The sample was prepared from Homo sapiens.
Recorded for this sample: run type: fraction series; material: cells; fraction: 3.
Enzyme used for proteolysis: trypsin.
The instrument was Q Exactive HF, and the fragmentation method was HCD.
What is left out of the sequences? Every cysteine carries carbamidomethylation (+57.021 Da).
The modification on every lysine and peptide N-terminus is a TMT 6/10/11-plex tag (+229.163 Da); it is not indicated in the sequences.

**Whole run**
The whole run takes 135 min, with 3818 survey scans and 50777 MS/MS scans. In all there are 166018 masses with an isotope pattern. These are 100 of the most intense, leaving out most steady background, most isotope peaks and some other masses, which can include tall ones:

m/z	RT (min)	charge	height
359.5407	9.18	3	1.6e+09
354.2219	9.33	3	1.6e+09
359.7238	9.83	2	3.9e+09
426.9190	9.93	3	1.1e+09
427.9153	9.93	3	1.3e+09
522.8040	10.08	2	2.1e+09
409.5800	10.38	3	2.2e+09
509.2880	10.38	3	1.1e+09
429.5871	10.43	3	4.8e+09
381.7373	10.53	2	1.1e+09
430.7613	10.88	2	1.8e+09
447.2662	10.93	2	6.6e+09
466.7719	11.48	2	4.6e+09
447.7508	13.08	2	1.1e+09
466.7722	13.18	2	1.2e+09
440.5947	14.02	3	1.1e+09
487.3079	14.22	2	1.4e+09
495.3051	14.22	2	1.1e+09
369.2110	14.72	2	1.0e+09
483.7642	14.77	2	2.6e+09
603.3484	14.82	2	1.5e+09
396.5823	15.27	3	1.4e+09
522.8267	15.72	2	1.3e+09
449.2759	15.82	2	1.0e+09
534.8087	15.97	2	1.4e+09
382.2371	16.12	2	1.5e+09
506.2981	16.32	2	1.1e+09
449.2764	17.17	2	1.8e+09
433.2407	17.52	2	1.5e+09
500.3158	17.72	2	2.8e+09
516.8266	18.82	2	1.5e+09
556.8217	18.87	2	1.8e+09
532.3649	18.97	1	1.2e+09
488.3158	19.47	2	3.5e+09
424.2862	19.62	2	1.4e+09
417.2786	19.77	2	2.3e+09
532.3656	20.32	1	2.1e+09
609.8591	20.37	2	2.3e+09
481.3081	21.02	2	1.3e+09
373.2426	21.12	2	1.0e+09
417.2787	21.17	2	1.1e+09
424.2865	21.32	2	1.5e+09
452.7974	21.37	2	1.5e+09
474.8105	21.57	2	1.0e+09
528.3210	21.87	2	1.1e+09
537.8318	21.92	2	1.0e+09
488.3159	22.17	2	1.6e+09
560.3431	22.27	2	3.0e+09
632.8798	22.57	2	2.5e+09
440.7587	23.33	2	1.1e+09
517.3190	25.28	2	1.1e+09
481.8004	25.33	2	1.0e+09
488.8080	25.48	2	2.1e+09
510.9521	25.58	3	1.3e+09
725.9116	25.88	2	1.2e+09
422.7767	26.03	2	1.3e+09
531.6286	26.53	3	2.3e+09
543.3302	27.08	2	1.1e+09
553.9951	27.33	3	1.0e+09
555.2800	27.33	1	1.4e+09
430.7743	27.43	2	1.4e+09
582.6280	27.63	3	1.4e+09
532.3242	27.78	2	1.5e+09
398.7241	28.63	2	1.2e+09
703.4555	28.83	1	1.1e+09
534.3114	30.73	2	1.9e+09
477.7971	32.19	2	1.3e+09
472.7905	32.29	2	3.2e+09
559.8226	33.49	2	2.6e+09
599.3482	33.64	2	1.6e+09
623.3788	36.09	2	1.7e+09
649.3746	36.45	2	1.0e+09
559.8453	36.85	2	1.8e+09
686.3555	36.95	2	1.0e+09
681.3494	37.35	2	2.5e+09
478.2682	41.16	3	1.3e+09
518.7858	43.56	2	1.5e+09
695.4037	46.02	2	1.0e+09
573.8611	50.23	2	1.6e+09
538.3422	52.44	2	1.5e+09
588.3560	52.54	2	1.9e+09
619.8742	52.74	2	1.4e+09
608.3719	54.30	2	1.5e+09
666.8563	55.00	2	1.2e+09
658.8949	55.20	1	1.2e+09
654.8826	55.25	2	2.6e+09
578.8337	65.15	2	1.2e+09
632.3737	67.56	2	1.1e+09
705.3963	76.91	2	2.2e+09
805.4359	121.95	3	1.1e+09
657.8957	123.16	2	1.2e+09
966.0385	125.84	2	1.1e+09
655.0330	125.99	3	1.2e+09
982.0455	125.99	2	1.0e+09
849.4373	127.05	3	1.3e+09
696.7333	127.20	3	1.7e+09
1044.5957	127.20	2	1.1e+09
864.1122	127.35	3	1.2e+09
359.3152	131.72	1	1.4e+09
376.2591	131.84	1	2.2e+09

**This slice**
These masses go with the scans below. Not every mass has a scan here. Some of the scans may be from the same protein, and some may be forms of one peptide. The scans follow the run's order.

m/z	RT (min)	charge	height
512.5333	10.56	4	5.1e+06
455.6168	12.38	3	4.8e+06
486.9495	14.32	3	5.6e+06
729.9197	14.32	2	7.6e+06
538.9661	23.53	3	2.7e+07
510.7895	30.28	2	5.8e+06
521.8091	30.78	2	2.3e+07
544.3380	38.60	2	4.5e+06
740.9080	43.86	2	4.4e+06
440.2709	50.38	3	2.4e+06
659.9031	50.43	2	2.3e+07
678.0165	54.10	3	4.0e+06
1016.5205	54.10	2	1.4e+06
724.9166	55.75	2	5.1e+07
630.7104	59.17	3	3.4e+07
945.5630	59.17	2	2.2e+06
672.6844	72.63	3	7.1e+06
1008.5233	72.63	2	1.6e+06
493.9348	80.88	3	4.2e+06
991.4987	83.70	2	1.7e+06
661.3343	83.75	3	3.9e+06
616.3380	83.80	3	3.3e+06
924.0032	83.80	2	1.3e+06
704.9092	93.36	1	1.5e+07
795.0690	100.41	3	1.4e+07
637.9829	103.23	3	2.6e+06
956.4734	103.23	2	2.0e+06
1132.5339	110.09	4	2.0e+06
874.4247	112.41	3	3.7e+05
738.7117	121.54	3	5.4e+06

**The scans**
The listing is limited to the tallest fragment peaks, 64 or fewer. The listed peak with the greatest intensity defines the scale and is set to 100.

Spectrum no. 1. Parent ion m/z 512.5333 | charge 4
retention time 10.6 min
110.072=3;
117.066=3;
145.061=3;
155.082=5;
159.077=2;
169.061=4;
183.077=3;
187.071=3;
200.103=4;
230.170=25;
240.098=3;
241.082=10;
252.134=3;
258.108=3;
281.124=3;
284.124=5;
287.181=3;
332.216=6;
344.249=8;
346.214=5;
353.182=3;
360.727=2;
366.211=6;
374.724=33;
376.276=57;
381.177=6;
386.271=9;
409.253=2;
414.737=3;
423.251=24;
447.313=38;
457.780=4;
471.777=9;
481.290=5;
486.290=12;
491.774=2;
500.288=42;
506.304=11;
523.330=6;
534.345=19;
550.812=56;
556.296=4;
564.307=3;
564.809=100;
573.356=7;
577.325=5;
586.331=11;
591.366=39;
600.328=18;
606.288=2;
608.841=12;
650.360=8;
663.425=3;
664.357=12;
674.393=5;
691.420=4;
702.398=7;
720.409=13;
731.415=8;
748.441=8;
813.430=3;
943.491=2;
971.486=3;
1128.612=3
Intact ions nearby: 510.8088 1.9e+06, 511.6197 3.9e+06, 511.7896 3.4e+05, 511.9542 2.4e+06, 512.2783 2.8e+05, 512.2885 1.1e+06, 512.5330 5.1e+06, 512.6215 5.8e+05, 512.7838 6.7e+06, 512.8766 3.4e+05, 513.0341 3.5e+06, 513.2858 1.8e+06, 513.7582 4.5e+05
Fragment matches: y(1) +K at 376.276, y(2) +A at 447.313, y(3) +S at 534.345, y(4) +G at 591.366, y(5) +E at 720.409, b(1) +R at 386.271, b(2) +H at 523.330, b(4) +PA at 691.420, b(4)++ at 346.214, b(5) +G at 748.441, b(5)++ at 374.724, b(6)++ +P at 423.251, b(7)++ +P at 471.777, b(8)++ +G at 500.288, b(9) +E at 1128.612, b(9)++ at 564.809, b(10)++ +A at 600.328, b(11)++ +Q at 664.357, y(4)-H2O at 573.356, y(4)-H2O++ at 287.181, y(5)-H2O at 702.398, b(2)-NH3 at 506.304, b(4)-NH3 at 674.393, b(5)-NH3 at 731.415, b(5)-NH3++ at 366.211, b(6)-NH3++ at 414.737, b(8)-NH3++ at 491.774, b(9)-NH3++ at 556.296, a(4) at 663.425, GS-CO internal at 117.066, GS internal at 145.061, GP internal at 155.082, SA internal at 159.077, GE-H2O internal at 169.061, GE internal at 187.071, AQ internal at 200.103, QE-H2O internal at 240.098, GPP internal at 252.134, QE internal at 258.108, PGE internal at 284.124, PPGE internal at 381.177, immonium H at 110.072, tag ion at 230.170
Best hit: RHPAGPPGEAQEGSAK [99%]

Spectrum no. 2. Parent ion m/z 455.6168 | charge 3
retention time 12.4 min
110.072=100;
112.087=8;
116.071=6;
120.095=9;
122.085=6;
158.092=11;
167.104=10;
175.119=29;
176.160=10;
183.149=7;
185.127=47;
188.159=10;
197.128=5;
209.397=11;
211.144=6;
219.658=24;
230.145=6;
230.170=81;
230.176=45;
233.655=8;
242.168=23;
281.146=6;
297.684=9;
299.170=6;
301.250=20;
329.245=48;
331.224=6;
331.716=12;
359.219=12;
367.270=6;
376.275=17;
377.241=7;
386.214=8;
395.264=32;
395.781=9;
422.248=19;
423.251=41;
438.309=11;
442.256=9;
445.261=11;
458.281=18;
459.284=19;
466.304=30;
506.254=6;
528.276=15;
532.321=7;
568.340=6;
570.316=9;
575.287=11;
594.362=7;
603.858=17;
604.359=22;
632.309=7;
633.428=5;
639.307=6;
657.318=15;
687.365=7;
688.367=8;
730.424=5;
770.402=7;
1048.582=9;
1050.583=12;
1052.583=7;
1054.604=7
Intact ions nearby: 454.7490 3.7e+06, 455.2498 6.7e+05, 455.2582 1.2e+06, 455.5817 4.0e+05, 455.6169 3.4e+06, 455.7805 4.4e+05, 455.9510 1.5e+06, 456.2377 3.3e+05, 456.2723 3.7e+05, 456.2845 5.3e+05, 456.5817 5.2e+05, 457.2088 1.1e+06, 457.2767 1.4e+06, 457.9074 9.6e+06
Fragment matches: none made
Best hit: not identified

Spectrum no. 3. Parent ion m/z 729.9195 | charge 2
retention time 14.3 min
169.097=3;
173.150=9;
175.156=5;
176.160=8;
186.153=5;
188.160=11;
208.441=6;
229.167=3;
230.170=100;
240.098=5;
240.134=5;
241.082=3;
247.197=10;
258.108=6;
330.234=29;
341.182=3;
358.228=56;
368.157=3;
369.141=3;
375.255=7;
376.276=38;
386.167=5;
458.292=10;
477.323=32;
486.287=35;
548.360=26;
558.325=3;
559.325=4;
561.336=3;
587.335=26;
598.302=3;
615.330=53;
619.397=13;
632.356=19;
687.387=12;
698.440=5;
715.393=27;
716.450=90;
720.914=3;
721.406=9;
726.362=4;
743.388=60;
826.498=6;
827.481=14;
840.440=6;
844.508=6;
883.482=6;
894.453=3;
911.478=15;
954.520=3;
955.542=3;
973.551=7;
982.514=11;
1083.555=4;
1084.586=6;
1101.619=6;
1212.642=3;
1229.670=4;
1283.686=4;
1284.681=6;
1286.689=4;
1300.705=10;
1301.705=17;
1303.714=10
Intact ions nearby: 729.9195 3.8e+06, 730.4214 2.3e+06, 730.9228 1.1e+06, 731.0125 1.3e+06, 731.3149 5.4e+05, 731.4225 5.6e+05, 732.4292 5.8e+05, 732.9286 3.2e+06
Fragment matches: y(1) +K at 376.276, y(2) +T at 477.323, y(3) +A at 548.360, y(4) +A at 619.397, y(5) +P at 716.450, y(6) +Q at 844.508, y(7) +E at 973.551, y(8) +Q at 1101.619, b(1) +Q at 358.228, b(2) +Q at 486.287, b(3) +E at 615.330, b(4) +Q at 743.388, b(5) +P at 840.440, b(6) +A at 911.478, b(7) +A at 982.514, b(8) +T at 1083.555, y(5)-H2O at 698.440, y(6)-H2O at 826.498, y(6)-NH3 at 827.481, y(7)-H2O at 955.542, y(8)-NH3 at 1084.586, b(3)-NH3 at 598.302, b(4)-NH3 at 726.362, b(6)-NH3 at 894.453, a(1) at 330.234, a(2) at 458.292, a(3) at 587.335, a(4) at 715.393, a(6) at 883.482, a(7) at 954.520, parent-H2O++ at 720.914, parent-NH3++ at 721.406, PA internal at 169.097, QE-H2O internal at 240.098, PAA internal at 240.134, QE internal at 258.108, PAAT internal at 341.182, QEQ-H2O internal at 368.157, QEQ internal at 386.167, tag ion at 230.170
Best hit: QQEQPAATK [99%]

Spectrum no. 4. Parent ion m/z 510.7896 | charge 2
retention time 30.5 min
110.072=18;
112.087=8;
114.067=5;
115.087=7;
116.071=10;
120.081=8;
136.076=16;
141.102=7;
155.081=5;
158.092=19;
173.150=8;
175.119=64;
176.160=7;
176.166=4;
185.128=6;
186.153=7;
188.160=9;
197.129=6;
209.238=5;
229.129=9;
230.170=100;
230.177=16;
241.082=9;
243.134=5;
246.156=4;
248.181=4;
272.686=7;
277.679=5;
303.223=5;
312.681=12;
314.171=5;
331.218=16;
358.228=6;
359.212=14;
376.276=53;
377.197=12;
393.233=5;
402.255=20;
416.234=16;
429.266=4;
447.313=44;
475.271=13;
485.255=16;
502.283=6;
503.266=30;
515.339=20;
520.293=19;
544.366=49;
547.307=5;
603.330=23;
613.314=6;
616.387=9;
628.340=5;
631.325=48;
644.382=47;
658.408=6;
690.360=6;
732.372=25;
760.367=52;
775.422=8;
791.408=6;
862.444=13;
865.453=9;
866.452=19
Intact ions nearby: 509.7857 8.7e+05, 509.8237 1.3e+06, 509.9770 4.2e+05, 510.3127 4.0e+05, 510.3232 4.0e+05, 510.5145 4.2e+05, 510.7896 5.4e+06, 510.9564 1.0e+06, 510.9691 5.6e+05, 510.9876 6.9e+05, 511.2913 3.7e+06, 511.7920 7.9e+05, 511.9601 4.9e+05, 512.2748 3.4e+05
Fragment matches: y(1) +R at 175.119, y(2) +A at 246.156, y(3) +M at 377.197, y(6) +ALE at 690.360, b(1) +T at 331.218, b(2) +A at 402.255, b(3) +L at 515.339, b(4) +E at 644.382, b(5) +M at 775.422, y(1)-NH3 at 158.092, y(2)-NH3 at 229.129, a(1) at 303.223, a(4) at 616.387, ALE internal at 314.171, immonium R-NH3 at 112.087, tag ion at 230.170
Best hit: TALEMAR [99%]

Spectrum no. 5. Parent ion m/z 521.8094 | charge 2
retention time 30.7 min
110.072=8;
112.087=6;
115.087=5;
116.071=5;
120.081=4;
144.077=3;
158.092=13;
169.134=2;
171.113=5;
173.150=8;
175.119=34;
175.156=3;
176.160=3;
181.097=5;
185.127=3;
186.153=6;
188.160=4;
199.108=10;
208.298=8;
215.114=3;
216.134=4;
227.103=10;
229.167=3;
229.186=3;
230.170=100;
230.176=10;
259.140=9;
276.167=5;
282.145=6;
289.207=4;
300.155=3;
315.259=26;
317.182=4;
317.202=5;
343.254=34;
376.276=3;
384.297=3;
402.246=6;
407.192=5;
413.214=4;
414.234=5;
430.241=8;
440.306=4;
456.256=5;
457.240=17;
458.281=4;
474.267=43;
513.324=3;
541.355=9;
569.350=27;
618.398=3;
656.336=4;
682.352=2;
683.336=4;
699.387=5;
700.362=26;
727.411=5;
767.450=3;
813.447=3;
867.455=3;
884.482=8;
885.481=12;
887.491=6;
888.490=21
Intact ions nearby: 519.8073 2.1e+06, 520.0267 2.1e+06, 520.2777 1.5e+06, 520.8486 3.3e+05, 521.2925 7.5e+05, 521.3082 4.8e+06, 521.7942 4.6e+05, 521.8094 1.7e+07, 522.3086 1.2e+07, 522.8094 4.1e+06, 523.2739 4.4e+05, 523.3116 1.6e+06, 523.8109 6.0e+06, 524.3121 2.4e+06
Fragment matches: y(1) +R at 175.119, y(2) +T at 276.167, y(4) +PT at 474.267, y(6) +PE at 700.362, b(1) +L at 343.254, b(2) +P at 440.306, b(3) +E at 569.350, b(5) +PT at 767.450, y(1)-NH3 at 158.092, y(2)-NH3 at 259.140, y(4)-H2O at 456.256, y(4)-NH3 at 457.240, y(6)-H2O at 682.352, y(6)-NH3 at 683.336, a(1) at 315.259, a(3) at 541.355, PT-CO internal at 171.113, PT-H2O internal at 181.097, PT internal at 199.108, PE internal at 227.103, PTT-H2O internal at 282.145, PTT internal at 300.155, immonium R-NH3 at 112.087, tag ion at 230.170
Best hit: LPEPTTR [90%]

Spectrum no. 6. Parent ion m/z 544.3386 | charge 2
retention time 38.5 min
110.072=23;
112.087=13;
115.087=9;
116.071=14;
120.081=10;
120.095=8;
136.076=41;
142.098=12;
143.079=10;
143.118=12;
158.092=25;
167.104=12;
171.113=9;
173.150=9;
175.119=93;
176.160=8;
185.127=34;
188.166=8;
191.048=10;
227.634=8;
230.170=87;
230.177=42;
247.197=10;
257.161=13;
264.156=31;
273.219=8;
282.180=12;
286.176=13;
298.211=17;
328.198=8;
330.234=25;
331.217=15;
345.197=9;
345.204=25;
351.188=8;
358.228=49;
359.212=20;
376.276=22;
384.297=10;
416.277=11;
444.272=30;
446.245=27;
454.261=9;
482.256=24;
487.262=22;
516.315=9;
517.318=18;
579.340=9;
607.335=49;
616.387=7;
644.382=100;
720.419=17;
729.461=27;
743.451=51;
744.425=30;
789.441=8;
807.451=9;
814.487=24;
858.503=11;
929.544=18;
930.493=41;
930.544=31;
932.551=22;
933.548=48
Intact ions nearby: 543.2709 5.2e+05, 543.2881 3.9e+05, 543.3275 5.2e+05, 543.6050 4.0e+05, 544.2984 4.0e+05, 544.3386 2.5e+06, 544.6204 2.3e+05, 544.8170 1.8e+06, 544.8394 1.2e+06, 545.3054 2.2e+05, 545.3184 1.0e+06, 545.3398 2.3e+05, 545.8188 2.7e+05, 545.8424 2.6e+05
Fragment matches: y(1) +R at 175.119, y(7) at 729.461, b(1) +E at 359.212, b(2) +S at 446.245, b(4) +VV at 644.382, b(5) +V at 743.451, b(6) +A at 814.487, y(1)-NH3 at 158.092, y(2)-NH3 at 257.161, y(3)-NH3 at 328.198, a(1) at 331.217, a(3) at 517.318, a(4) at 616.387, SVV internal at 286.176, VVV internal at 298.211, immonium R-NH3 at 112.087, tag ion at 230.170
Best hit: ESVVVAVR [99%]

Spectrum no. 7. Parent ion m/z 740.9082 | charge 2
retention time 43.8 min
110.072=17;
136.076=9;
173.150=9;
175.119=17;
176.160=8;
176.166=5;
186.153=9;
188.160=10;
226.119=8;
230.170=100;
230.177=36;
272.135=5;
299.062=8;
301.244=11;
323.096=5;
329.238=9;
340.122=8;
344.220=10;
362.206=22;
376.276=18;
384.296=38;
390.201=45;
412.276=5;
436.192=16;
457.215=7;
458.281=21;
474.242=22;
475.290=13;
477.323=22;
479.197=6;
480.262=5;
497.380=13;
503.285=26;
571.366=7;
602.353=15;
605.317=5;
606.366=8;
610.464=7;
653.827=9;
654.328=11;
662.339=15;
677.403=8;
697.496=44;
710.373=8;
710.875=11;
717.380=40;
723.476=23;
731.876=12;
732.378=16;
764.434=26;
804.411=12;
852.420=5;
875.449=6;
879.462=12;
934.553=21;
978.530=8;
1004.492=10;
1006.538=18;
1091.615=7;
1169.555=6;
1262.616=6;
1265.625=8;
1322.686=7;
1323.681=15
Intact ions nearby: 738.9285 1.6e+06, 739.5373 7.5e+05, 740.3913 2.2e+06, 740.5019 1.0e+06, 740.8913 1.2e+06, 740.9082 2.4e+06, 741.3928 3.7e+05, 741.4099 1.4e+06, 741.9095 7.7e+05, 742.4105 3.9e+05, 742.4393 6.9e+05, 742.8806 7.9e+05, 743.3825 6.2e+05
Fragment matches: y(1) +K at 376.276, y(2) +T at 477.323, y(3) +E at 606.366, y(4) +A at 677.403, y(5) +S at 764.434, y(6) +D at 879.462, y(7) +V at 978.530, y(8) +L at 1091.615, b(1) +C at 390.201, b(2) +L at 503.285, b(3) +V at 602.353, b(4) +D at 717.380, b(5) +S at 804.411, b(6) +A at 875.449, b(7) +E at 1004.492, a(1) at 362.206, a(2) at 475.290, tag ion at 230.170
Best hit: CLVDSAETK [99%]

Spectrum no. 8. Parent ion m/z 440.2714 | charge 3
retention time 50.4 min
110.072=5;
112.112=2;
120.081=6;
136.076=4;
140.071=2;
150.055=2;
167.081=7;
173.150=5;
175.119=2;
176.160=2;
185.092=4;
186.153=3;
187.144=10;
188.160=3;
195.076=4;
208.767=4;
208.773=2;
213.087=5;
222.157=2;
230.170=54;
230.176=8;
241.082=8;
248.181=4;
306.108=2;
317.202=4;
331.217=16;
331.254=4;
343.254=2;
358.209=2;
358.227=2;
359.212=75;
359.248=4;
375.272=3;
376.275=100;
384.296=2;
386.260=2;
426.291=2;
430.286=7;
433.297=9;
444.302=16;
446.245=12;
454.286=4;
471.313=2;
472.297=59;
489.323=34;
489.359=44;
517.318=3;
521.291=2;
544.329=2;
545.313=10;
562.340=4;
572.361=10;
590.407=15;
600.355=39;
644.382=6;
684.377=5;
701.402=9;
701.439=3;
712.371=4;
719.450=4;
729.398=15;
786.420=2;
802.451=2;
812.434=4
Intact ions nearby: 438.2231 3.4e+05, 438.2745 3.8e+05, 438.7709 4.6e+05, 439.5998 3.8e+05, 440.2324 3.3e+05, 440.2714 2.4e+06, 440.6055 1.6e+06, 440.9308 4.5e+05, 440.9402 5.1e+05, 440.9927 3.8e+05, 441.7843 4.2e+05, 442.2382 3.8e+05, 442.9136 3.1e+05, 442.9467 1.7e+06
Fragment matches: y(1) +K at 376.275, y(2) +L at 489.359, y(3) +T at 590.407, y(4) +E at 719.450, b(1) +E at 359.212, b(2) +L at 472.297, b(3) +Q at 600.355, b(4) +E at 729.398, y(1)-NH3 at 359.248, y(4)-H2O at 701.439, b(2)-H2O at 454.286, b(4)-NH3 at 712.371, b(5)-H2O at 812.434, a(1) at 331.217, a(2) at 444.302, a(3) at 572.361, a(4) at 701.402, tag ion at 230.170
Best hit: ELQETLK [98%]

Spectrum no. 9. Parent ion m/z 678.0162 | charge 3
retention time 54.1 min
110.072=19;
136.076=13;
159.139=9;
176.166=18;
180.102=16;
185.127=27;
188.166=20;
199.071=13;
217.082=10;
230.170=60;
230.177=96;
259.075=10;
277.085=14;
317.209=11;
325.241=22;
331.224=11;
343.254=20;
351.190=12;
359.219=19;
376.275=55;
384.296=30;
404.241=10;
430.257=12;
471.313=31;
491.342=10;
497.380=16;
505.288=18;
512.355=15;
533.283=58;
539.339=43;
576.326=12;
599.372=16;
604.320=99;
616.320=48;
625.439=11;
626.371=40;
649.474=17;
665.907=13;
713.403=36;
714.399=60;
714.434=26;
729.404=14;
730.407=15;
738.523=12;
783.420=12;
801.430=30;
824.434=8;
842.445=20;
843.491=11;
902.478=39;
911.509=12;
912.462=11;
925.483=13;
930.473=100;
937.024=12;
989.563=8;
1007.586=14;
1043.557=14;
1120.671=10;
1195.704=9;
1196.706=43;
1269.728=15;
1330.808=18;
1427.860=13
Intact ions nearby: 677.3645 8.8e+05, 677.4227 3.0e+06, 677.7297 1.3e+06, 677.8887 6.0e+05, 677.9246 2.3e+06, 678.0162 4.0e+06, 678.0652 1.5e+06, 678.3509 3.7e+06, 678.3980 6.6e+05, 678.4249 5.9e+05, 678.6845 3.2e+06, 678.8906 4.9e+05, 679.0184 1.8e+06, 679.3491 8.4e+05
Fragment matches: y(1) +K at 376.275, y(2) +Y at 539.339, y(3) +S at 626.371, y(4) +S at 713.403, y(5) +E at 842.445, b(1) +L at 343.254, b(2) +Q at 471.313, b(3) +Q at 599.372, b(4) +D at 714.399, b(5) +S at 801.430, b(6) +E at 930.473, b(7) +I at 1043.557, y(5)-H2O at 824.434, y(6)-CH4SO at 925.483, b(5)-H2O at 783.420, b(6)-H2O at 912.462, a(6) at 902.478, immonium Y at 136.076, tag ion at 230.170
Best hit: LQQDSEIM[Oxidation]ESSYK [99%]

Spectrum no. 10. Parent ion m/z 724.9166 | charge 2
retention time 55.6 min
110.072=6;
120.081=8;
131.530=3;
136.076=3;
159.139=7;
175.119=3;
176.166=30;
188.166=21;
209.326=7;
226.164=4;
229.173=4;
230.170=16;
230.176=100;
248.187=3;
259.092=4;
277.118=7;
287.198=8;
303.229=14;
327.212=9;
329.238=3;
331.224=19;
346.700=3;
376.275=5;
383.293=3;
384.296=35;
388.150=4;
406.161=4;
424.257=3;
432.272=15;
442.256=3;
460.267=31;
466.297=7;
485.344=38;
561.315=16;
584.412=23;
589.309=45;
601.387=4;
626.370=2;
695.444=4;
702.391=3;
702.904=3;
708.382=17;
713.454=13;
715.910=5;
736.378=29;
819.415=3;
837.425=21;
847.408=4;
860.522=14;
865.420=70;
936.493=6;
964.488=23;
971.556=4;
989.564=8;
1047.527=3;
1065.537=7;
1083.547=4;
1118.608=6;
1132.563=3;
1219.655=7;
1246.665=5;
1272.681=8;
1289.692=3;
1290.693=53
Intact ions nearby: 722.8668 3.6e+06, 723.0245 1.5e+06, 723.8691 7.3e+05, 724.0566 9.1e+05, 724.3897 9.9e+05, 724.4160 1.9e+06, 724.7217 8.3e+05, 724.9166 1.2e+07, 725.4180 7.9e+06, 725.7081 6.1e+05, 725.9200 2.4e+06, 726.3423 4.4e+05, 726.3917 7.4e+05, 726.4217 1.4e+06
Fragment matches: y(1) +K at 376.275, y(5) at 860.522, y(6) +E at 989.564, y(7) +E at 1118.608, b(1) +T at 331.224, b(2) +E at 460.267, b(3) +E at 589.309, b(4) +L at 702.391, y(3)-NH3 at 601.387, y(6)-H2O at 971.556, b(2)-H2O at 442.256, a(2) at 432.272, a(3) at 561.315, parent-H2O++ at 715.910, tag ion at 230.170
Best hit: TEELELEK [45%]; or TEELEIEK [45%]

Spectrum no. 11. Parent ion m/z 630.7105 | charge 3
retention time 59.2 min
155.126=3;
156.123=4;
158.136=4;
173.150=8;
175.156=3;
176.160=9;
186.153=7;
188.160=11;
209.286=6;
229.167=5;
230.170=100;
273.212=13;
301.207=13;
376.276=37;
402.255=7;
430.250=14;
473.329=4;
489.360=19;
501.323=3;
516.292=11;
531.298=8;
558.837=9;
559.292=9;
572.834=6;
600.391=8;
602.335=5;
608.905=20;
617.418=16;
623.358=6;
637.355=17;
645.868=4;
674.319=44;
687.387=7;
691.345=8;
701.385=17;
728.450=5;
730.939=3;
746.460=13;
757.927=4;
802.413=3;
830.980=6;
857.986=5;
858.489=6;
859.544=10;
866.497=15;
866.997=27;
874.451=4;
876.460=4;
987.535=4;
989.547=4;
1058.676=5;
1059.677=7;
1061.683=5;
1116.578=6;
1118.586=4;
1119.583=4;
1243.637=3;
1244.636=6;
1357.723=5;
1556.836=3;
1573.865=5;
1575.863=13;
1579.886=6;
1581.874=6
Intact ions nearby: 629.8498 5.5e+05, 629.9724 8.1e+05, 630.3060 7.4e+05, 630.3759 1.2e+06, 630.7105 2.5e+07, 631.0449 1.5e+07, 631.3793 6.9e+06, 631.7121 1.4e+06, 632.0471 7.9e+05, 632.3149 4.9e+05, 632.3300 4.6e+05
Fragment matches: y(1) +K at 376.276, y(2) +I at 489.360, y(3) +Q at 617.418, y(4) +E at 746.460, y(5) +L at 859.544, y(6)++ +K at 608.905, y(8)++ +ED at 730.939, b(1) +A at 301.207, b(2) +E at 430.250, b(3) +E at 559.292, b(4) +D at 674.319, b(5)++ +K at 516.292, b(6)++ +L at 572.834, b(7)++ +E at 637.355, b(8)++ +Q at 701.385, b(9)++ +I at 757.927, y(3)-NH3 at 600.391, y(4)-H2O at 728.450, a(1) at 273.212, a(2) at 402.255, a(3) at 531.298, EDK internal at 602.335, tag ion at 230.170
Best hit: AEEDKLEQIK [99%]

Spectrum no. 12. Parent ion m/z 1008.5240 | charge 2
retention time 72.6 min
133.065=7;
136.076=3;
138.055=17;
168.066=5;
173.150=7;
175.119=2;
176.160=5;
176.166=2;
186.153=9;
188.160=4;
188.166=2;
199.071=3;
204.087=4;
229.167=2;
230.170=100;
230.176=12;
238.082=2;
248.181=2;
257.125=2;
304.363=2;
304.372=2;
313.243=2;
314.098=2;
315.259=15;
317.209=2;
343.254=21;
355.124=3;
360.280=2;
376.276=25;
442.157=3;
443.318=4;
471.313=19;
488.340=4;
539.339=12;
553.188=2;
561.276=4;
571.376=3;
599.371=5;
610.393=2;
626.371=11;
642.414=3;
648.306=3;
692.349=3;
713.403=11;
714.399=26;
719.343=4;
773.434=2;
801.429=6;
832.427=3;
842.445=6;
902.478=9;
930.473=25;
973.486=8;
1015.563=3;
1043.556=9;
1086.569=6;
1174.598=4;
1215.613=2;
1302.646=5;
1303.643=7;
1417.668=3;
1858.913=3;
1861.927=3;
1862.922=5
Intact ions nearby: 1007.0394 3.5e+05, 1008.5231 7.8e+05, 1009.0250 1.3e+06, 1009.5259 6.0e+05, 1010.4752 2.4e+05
Relative to scan 9, the neutral mass is about 15.99 Da lighter. Shared peaks include scan 9's b(5), b(6), b(7), y(1), y(2), y(3), y(4) and y(5).
Fragment matches: y(1) +K at 376.276, y(2) +Y at 539.339, y(3) +S at 626.371, y(4) +S at 713.403, y(5) +E at 842.445, y(6) +M at 973.486, y(7) +I at 1086.569, y(8) +E at 1215.613, y(9) +S at 1302.646, y(10) +D at 1417.668, b(1) +L at 343.254, b(2) +Q at 471.313, b(3) +Q at 599.371, b(4) +D at 714.399, b(5) +S at 801.429, b(6) +E at 930.473, b(7) +I at 1043.556, b(8) +M at 1174.598, b(9) +E at 1303.643, a(1) at 315.259, a(2) at 443.318, a(3) at 571.376, a(5) at 773.434, a(6) at 902.478, a(7) at 1015.563, QQ internal at 257.125, immonium Y at 136.076, tag ion at 230.170
Best hit: LQQDSEIMESSYK [99%]

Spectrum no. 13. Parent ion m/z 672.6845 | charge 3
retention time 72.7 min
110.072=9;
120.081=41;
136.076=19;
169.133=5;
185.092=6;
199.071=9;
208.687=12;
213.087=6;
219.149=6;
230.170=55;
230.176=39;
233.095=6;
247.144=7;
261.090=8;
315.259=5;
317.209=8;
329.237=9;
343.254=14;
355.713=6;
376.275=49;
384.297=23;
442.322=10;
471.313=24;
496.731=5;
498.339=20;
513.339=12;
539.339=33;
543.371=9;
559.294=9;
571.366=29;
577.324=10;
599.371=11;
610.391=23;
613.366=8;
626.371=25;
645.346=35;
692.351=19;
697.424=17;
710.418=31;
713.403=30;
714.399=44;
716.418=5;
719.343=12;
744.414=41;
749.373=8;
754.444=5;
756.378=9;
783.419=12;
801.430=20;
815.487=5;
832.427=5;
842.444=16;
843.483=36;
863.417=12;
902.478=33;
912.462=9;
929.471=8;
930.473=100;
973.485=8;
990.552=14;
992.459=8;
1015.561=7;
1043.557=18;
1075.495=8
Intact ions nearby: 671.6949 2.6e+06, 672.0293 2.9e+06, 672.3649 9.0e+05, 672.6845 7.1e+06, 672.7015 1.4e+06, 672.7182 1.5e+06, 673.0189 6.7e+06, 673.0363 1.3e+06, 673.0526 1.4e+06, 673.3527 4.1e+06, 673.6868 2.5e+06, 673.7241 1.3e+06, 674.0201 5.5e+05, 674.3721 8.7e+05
Same neutral mass as scan 12, at another charge and at about the same time. Recurring here: scan 12's b(6), b(7), y(1), y(2), y(3), y(4), y(5) and y(6).
Fragment matches: y(1) +K at 376.275, y(2) +Y at 539.339, y(3) +S at 626.371, y(4) +S at 713.403, y(5) +E at 842.444, y(6) +M at 973.485, b(1) +L at 343.254, b(2) +Q at 471.313, b(3) +Q at 599.371, b(4) +D at 714.399, b(5) +S at 801.430, b(6) +E at 930.473, b(7) +I at 1043.557, b(5)-H2O at 783.419, b(6)-H2O at 912.462, a(1) at 315.259, a(6) at 902.478, a(7) at 1015.561, ME-CO internal at 233.095, ME internal at 261.090, immonium Y at 136.076, tag ion at 230.170
Best hit: LQQDSEIMESSYK [99%]

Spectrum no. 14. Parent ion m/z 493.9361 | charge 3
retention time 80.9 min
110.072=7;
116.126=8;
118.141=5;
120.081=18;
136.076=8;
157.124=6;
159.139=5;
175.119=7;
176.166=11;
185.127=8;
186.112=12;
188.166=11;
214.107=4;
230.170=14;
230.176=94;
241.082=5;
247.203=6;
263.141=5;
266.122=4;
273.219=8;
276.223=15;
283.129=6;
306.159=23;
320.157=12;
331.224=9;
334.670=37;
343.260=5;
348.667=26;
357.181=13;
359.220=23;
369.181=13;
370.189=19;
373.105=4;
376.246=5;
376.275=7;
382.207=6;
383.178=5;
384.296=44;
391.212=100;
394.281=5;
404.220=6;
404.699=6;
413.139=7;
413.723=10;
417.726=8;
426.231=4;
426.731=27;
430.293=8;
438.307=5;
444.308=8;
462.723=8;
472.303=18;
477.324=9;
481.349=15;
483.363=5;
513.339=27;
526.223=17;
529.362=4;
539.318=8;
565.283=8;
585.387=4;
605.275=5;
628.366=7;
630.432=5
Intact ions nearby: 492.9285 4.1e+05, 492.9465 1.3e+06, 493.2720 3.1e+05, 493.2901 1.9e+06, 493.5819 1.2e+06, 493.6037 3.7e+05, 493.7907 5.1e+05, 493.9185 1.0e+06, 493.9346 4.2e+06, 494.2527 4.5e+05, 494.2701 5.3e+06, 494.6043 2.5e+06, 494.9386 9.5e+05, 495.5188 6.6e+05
Fragment matches: none made
Best hit: none found

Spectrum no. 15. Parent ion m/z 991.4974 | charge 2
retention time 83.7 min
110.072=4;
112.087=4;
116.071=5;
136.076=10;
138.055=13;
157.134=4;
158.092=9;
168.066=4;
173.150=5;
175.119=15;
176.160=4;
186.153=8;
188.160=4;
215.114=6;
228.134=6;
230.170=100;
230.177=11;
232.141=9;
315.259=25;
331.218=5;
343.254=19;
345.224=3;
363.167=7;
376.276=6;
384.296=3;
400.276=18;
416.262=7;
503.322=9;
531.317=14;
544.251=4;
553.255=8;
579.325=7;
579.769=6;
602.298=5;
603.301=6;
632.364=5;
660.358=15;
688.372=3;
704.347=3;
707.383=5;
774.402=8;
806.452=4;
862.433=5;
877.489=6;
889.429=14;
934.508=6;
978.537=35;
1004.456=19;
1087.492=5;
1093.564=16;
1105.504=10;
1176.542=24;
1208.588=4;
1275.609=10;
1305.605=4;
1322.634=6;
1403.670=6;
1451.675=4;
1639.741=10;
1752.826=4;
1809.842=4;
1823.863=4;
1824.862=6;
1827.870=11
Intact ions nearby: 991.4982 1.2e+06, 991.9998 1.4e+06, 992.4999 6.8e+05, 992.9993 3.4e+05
Fragment matches: y(1) +R at 175.119, y(2) +G at 232.141, y(3) +I at 345.224, y(4) +A at 416.262, y(5) +Y at 579.325, y(6) +Q at 707.383, y(7) +V at 806.452, y(8) +A at 877.489, y(9) +T at 978.537, y(10) +D at 1093.564, y(11) +D at 1208.588, y(12) +N at 1322.634, y(13) +E at 1451.675, y(15) +GM at 1639.741, b(1) +L at 343.254, b(2) +G at 400.276, b(3) +M at 531.317, b(4) +E at 660.358, b(5) +N at 774.402, b(6) +D at 889.429, b(7) +D at 1004.456, b(8) +T at 1105.504, b(9) +A at 1176.542, b(10) +V at 1275.609, b(11) +Q at 1403.670, y(1)-NH3 at 158.092, y(2)-NH3 at 215.114, y(12)-NH3 at 1305.605, b(8)-H2O at 1087.492, a(1) at 315.259, a(3) at 503.322, a(4) at 632.364, VQ internal at 228.134, QYA internal at 363.167, immonium R-NH3 at 112.087, immonium Y at 136.076, tag ion at 230.170
Best hit: LGMENDDTAVQYAIGR [99%]

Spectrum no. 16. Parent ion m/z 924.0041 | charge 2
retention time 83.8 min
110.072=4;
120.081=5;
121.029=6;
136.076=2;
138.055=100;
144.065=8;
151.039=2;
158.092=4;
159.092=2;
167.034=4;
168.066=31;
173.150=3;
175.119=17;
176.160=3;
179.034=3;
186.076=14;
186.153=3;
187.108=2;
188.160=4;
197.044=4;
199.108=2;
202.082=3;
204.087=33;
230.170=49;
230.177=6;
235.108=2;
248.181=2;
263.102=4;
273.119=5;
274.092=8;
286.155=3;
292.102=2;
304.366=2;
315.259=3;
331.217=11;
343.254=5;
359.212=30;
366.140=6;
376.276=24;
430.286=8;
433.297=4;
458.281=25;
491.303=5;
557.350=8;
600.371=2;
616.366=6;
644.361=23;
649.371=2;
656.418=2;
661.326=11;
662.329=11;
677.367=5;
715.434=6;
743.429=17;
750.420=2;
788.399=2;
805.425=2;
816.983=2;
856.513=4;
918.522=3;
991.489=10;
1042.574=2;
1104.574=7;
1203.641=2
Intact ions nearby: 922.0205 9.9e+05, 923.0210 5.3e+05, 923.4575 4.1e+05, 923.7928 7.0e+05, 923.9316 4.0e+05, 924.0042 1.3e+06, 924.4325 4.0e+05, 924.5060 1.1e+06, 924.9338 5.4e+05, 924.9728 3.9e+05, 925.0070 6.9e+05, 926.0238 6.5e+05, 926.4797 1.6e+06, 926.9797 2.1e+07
Fragment matches: y(1) +K at 376.276, y(2) +D at 491.303, y(4) +GE at 677.367, y(5) +Q at 805.425, y(7) +GE at 991.489, y(8) +I at 1104.574, y(9) +V at 1203.641, b(1) +E at 359.212, b(2) +V at 458.281, b(3) +W at 644.361, b(4) +V at 743.429, b(5) +I at 856.513, b(7) +GE at 1042.574, y(5)-NH3 at 788.399, a(1) at 331.217, a(2) at 430.286, a(3) at 616.366, a(4) at 715.434, immonium W at 159.092, tag ion at 230.170
Best hit: EVWVIGEQGEDK [99%]

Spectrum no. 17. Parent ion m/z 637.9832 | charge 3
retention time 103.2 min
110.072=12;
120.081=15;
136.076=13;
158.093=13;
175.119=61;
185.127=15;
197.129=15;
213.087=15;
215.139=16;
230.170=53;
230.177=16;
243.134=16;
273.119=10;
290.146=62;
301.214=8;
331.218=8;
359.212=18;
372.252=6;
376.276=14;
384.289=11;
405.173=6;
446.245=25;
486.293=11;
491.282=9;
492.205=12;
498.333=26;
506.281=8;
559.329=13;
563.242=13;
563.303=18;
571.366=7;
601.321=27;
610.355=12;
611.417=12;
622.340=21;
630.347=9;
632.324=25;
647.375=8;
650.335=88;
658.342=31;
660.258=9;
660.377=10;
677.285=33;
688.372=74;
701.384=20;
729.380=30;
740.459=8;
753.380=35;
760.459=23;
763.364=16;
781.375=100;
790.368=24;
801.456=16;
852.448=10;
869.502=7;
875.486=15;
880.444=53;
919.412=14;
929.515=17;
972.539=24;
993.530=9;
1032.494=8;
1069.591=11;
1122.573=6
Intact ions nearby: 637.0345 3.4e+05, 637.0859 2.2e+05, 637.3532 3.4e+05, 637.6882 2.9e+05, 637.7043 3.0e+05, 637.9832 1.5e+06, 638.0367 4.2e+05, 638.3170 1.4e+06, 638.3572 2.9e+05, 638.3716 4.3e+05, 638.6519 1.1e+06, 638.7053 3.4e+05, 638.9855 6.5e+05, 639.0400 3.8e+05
Fragment matches: y(1) +R at 175.119, y(2) +D at 290.146, y(3) +D at 405.173, y(4) +S at 492.205, y(5) +A at 563.242, y(6) +N at 677.285, y(7) +L at 790.368, y(8) +E at 919.412, y(9) +L at 1032.494, b(1) +E at 359.212, b(2) +F at 506.281, b(3) +G at 563.303, b(4) +S at 650.335, b(5) +M at 781.375, b(6) +V at 880.444, b(7) +L at 993.530, b(8) +E at 1122.573, y(1)-NH3 at 158.093, y(2)-NH3 at 273.119, y(6)-NH3 at 660.258, b(4)-H2O at 632.324, b(5)-H2O at 763.364, a(1) at 331.218, a(4) at 622.340, a(5) at 753.380, a(6) at 852.448, LE-CO internal at 215.139, LE internal at 243.134, immonium F at 120.081, tag ion at 230.170
Best hit: EFGSMVLELNASDDR [99%]

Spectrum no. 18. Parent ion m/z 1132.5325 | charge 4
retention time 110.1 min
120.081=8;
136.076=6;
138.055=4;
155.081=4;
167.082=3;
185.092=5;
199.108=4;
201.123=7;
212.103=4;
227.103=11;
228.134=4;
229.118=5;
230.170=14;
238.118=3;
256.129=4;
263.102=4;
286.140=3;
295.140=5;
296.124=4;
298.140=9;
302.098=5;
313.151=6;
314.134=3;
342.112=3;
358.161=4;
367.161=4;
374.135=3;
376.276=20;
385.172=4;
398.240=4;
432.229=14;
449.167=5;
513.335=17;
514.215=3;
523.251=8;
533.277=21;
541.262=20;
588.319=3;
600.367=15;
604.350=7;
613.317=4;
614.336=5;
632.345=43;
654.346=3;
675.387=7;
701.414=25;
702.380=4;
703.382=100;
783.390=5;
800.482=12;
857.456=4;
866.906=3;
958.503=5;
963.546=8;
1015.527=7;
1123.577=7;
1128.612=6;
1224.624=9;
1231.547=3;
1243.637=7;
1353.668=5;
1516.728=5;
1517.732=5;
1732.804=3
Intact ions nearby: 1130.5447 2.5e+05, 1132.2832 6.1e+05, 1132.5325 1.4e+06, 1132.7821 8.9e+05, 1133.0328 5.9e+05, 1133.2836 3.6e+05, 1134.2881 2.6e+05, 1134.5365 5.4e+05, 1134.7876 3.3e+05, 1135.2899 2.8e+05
Fragment matches: y(1) +K at 376.276, y(2) +H at 513.335, y(3) +S at 600.367, y(4) +T at 701.414, y(5) +V at 800.482, y(6) +Y at 963.546, y(7) +C at 1123.577, y(8) +T at 1224.624, y(9) +E at 1353.668, y(10) +Y at 1516.728, y(12) +SE at 1732.804, y(12)++ at 866.906, b(2) +SD at 432.229, b(3) +T at 533.277, b(4) +V at 632.345, b(5) +A at 703.382, b(7) +PG at 857.456, b(8) +T at 958.503, b(9) +G at 1015.527, b(10) +I at 1128.612, b(11) +D at 1243.637, b(4)-H2O at 614.336, a(4) at 604.350, a(5) at 675.387, PG internal at 155.081, SP-H2O internal at 167.082, SP internal at 185.092, PE-CO internal at 199.108, TV internal at 201.123, PE internal at 227.103, VQ internal at 228.134, ID internal at 229.118, PGT-H2O internal at 238.118, PGT internal at 256.129, FD internal at 263.102, GID internal at 286.140, SPE-H2O internal at 296.124, PEA internal at 298.140, DAD internal at 302.098, PGTG internal at 313.151, SPE internal at 314.134, DLE internal at 358.161, SPEA internal at 385.172, FDAD internal at 449.167, PEASE internal at 514.215, PGTGID internal at 541.262, immonium F at 120.081, immonium Y at 136.076, tag ion at 230.170, y(10) isotope at 1517.732
Best hit: SDTVAPGTGIDLEFDADVQTM[Oxidation]SPEASEYETCYVTSHK with an M+2 precursor [98%]

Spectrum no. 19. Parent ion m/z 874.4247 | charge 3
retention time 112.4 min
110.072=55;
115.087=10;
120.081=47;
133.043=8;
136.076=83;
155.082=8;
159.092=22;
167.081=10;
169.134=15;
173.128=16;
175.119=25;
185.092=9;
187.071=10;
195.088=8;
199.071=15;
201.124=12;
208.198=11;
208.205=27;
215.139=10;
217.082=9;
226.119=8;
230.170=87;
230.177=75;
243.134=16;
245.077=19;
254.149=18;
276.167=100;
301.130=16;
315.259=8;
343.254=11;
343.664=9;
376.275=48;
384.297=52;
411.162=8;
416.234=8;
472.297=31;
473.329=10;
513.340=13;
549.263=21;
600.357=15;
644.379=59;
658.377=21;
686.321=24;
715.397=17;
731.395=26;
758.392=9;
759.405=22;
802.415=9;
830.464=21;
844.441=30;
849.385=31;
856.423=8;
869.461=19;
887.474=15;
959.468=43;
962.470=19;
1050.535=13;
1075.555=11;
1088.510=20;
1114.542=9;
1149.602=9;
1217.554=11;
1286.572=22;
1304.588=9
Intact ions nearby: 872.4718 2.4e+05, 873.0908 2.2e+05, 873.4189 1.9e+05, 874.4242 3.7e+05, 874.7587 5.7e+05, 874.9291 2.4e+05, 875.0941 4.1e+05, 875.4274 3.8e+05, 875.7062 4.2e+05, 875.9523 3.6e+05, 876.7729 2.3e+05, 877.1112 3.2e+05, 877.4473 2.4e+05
Fragment matches: y(1) +R at 175.119, y(2) +T at 276.167, y(5) +GTD at 549.263, y(6) +H at 686.321, y(6)++ at 343.664, y(7) +Y at 849.385, y(8) +I at 962.470, y(9) +L at 1075.555, b(1) +L at 343.254, b(2) +E at 472.297, b(3) +W at 658.377, b(4) +G at 715.397, b(5) +E at 844.441, b(6) +D at 959.468, b(7) +E at 1088.510, b(8) +E at 1217.554, b(9) +S at 1304.588, b(9)-H2O at 1286.572, a(1) at 315.259, SL-CO internal at 173.128, GE internal at 187.071, HG internal at 195.088, ES-H2O internal at 199.071, SL internal at 201.124, LE-CO internal at 215.139, ES internal at 217.082, LE internal at 243.134, ED internal at 245.077, YH internal at 301.130, HGTD internal at 411.162, immonium H at 110.072, immonium Y at 136.076, immonium W at 159.092, tag ion at 230.170
Best hit: LEWGEDEESLELIYHGTDTR [99%]

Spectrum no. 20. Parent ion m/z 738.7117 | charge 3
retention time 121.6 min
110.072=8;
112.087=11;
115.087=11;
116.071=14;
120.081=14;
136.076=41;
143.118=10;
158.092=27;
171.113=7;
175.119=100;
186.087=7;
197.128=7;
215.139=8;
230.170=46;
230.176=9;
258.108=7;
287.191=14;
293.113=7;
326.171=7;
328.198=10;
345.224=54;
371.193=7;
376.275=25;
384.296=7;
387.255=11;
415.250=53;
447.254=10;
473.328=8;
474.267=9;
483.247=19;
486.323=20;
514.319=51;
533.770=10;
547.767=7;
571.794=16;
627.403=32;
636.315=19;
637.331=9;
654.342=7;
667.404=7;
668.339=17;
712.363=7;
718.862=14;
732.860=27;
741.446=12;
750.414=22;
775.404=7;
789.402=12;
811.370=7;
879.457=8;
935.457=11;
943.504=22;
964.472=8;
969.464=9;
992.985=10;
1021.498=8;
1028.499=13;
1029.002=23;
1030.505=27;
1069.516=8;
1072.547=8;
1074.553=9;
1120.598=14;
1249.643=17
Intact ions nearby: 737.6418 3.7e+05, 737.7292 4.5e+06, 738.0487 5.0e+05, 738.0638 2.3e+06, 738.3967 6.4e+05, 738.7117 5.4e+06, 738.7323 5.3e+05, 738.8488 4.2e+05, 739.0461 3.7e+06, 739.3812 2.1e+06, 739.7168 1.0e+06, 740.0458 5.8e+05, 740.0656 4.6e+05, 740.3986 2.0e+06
Fragment matches: y(1) +R at 175.119, y(3) +GL at 345.224, y(4) +E at 474.267, y(5) +Y at 637.331, y(6) +L at 750.414, y(7) +E at 879.457, y(9) +LQ at 1120.598, y(10)++ +E[Cation:Na] at 636.315, y(16)++ at 964.472, b(1) +G at 287.191, b(2) +Q at 415.250, b(3) +V at 514.319, b(4) +L at 627.403, b(5) +N at 741.446, b(7) +SD at 943.504, y(1)-NH3 at 158.092, y(3)-NH3 at 328.198, a(2) at 387.255, a(3) at 486.323, GL-CO internal at 143.118, GL internal at 171.113, QE internal at 258.108, YE internal at 293.113, LQE internal at 371.193, immonium R-NH3 at 112.087, immonium Y at 136.076, tag ion at 230.170
Best hit: GQVLNSDELQELYEGLR, carrying a sodium ion in place of a proton (+21.982 Da) at an undetermined site [90%]

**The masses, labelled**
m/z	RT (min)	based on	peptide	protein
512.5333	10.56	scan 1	RHPAGPPGEAQEGSAK	LLGL2
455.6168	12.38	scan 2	no label	-
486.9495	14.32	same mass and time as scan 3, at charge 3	QQEQPAATK	RFC5
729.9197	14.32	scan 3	QQEQPAATK	RFC5
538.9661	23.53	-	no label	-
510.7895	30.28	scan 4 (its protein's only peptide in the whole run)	TALEMAR	METTL5 (rests on one peptide)
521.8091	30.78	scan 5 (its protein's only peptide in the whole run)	LPEPTTR	RRS1 (rests on one peptide)
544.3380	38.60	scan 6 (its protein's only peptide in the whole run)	ESVVVAVR	DAGLB (rests on one peptide)
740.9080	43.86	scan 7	CLVDSAETK	LLGL2
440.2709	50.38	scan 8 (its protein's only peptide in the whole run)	ELQETLK	TBRG4 (rests on one peptide)
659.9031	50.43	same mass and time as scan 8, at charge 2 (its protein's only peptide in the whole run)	ELQETLK	TBRG4 (rests on one peptide)
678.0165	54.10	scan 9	LQQDSEIM[Oxidation]ESSYK	PIGK
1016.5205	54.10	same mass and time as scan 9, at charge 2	LQQDSEIM[Oxidation]ESSYK	PIGK
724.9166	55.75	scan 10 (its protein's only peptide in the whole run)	TEELELEK (I or L uncertain)	GUCY2D (or a close relative) (rests on one peptide)
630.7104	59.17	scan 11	AEEDKLEQIK	P4HA1
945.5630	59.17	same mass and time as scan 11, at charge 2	AEEDKLEQIK	P4HA1
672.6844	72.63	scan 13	LQQDSEIMESSYK	PIGK
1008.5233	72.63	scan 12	LQQDSEIMESSYK	PIGK
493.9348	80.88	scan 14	no label	-
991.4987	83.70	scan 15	LGMENDDTAVQYAIGR	CSTF1
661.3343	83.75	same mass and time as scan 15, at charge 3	LGMENDDTAVQYAIGR	CSTF1
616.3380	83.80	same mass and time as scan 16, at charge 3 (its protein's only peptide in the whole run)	EVWVIGEQGEDK	UEVLD (rests on one peptide)
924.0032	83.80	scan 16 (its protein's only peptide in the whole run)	EVWVIGEQGEDK	UEVLD (rests on one peptide)
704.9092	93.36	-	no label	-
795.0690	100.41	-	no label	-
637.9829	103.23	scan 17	EFGSMVLELNASDDR	RFC5
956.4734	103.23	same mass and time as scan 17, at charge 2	EFGSMVLELNASDDR	RFC5
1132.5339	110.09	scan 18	SDTVAPGTGIDLEFDADVQTM[Oxidation]SPEASEYETCYVTSHK with an M+2 precursor	CSTF1
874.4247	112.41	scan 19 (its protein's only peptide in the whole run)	LEWGEDEESLELIYHGTDTR	FNDC3B (rests on one peptide)
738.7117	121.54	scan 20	GQVLNSDELQELYEGLR, carrying a sodium ion in place of a proton (+21.982 Da) at an undetermined site	PDXK

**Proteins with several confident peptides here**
- Scans 1 and 7: 2 peptides of LLGL scribble cell polarity complex component 2 (LLGL2, Q6P1M3). These scans cover residues 667-682 and 933-941 of its 1020 residues.
- Scans 3 and 17: 2 peptides of Replication factor C subunit 5 (RFC5, P40937). These scans cover residues 8-16 and 82-96 of its 340 residues.
- Scans 15 and 18: 2 peptides of Cleavage stimulation factor subunit 1 (CSTF1, Q05048). These scans cover residues 56-108 of its 431 residues.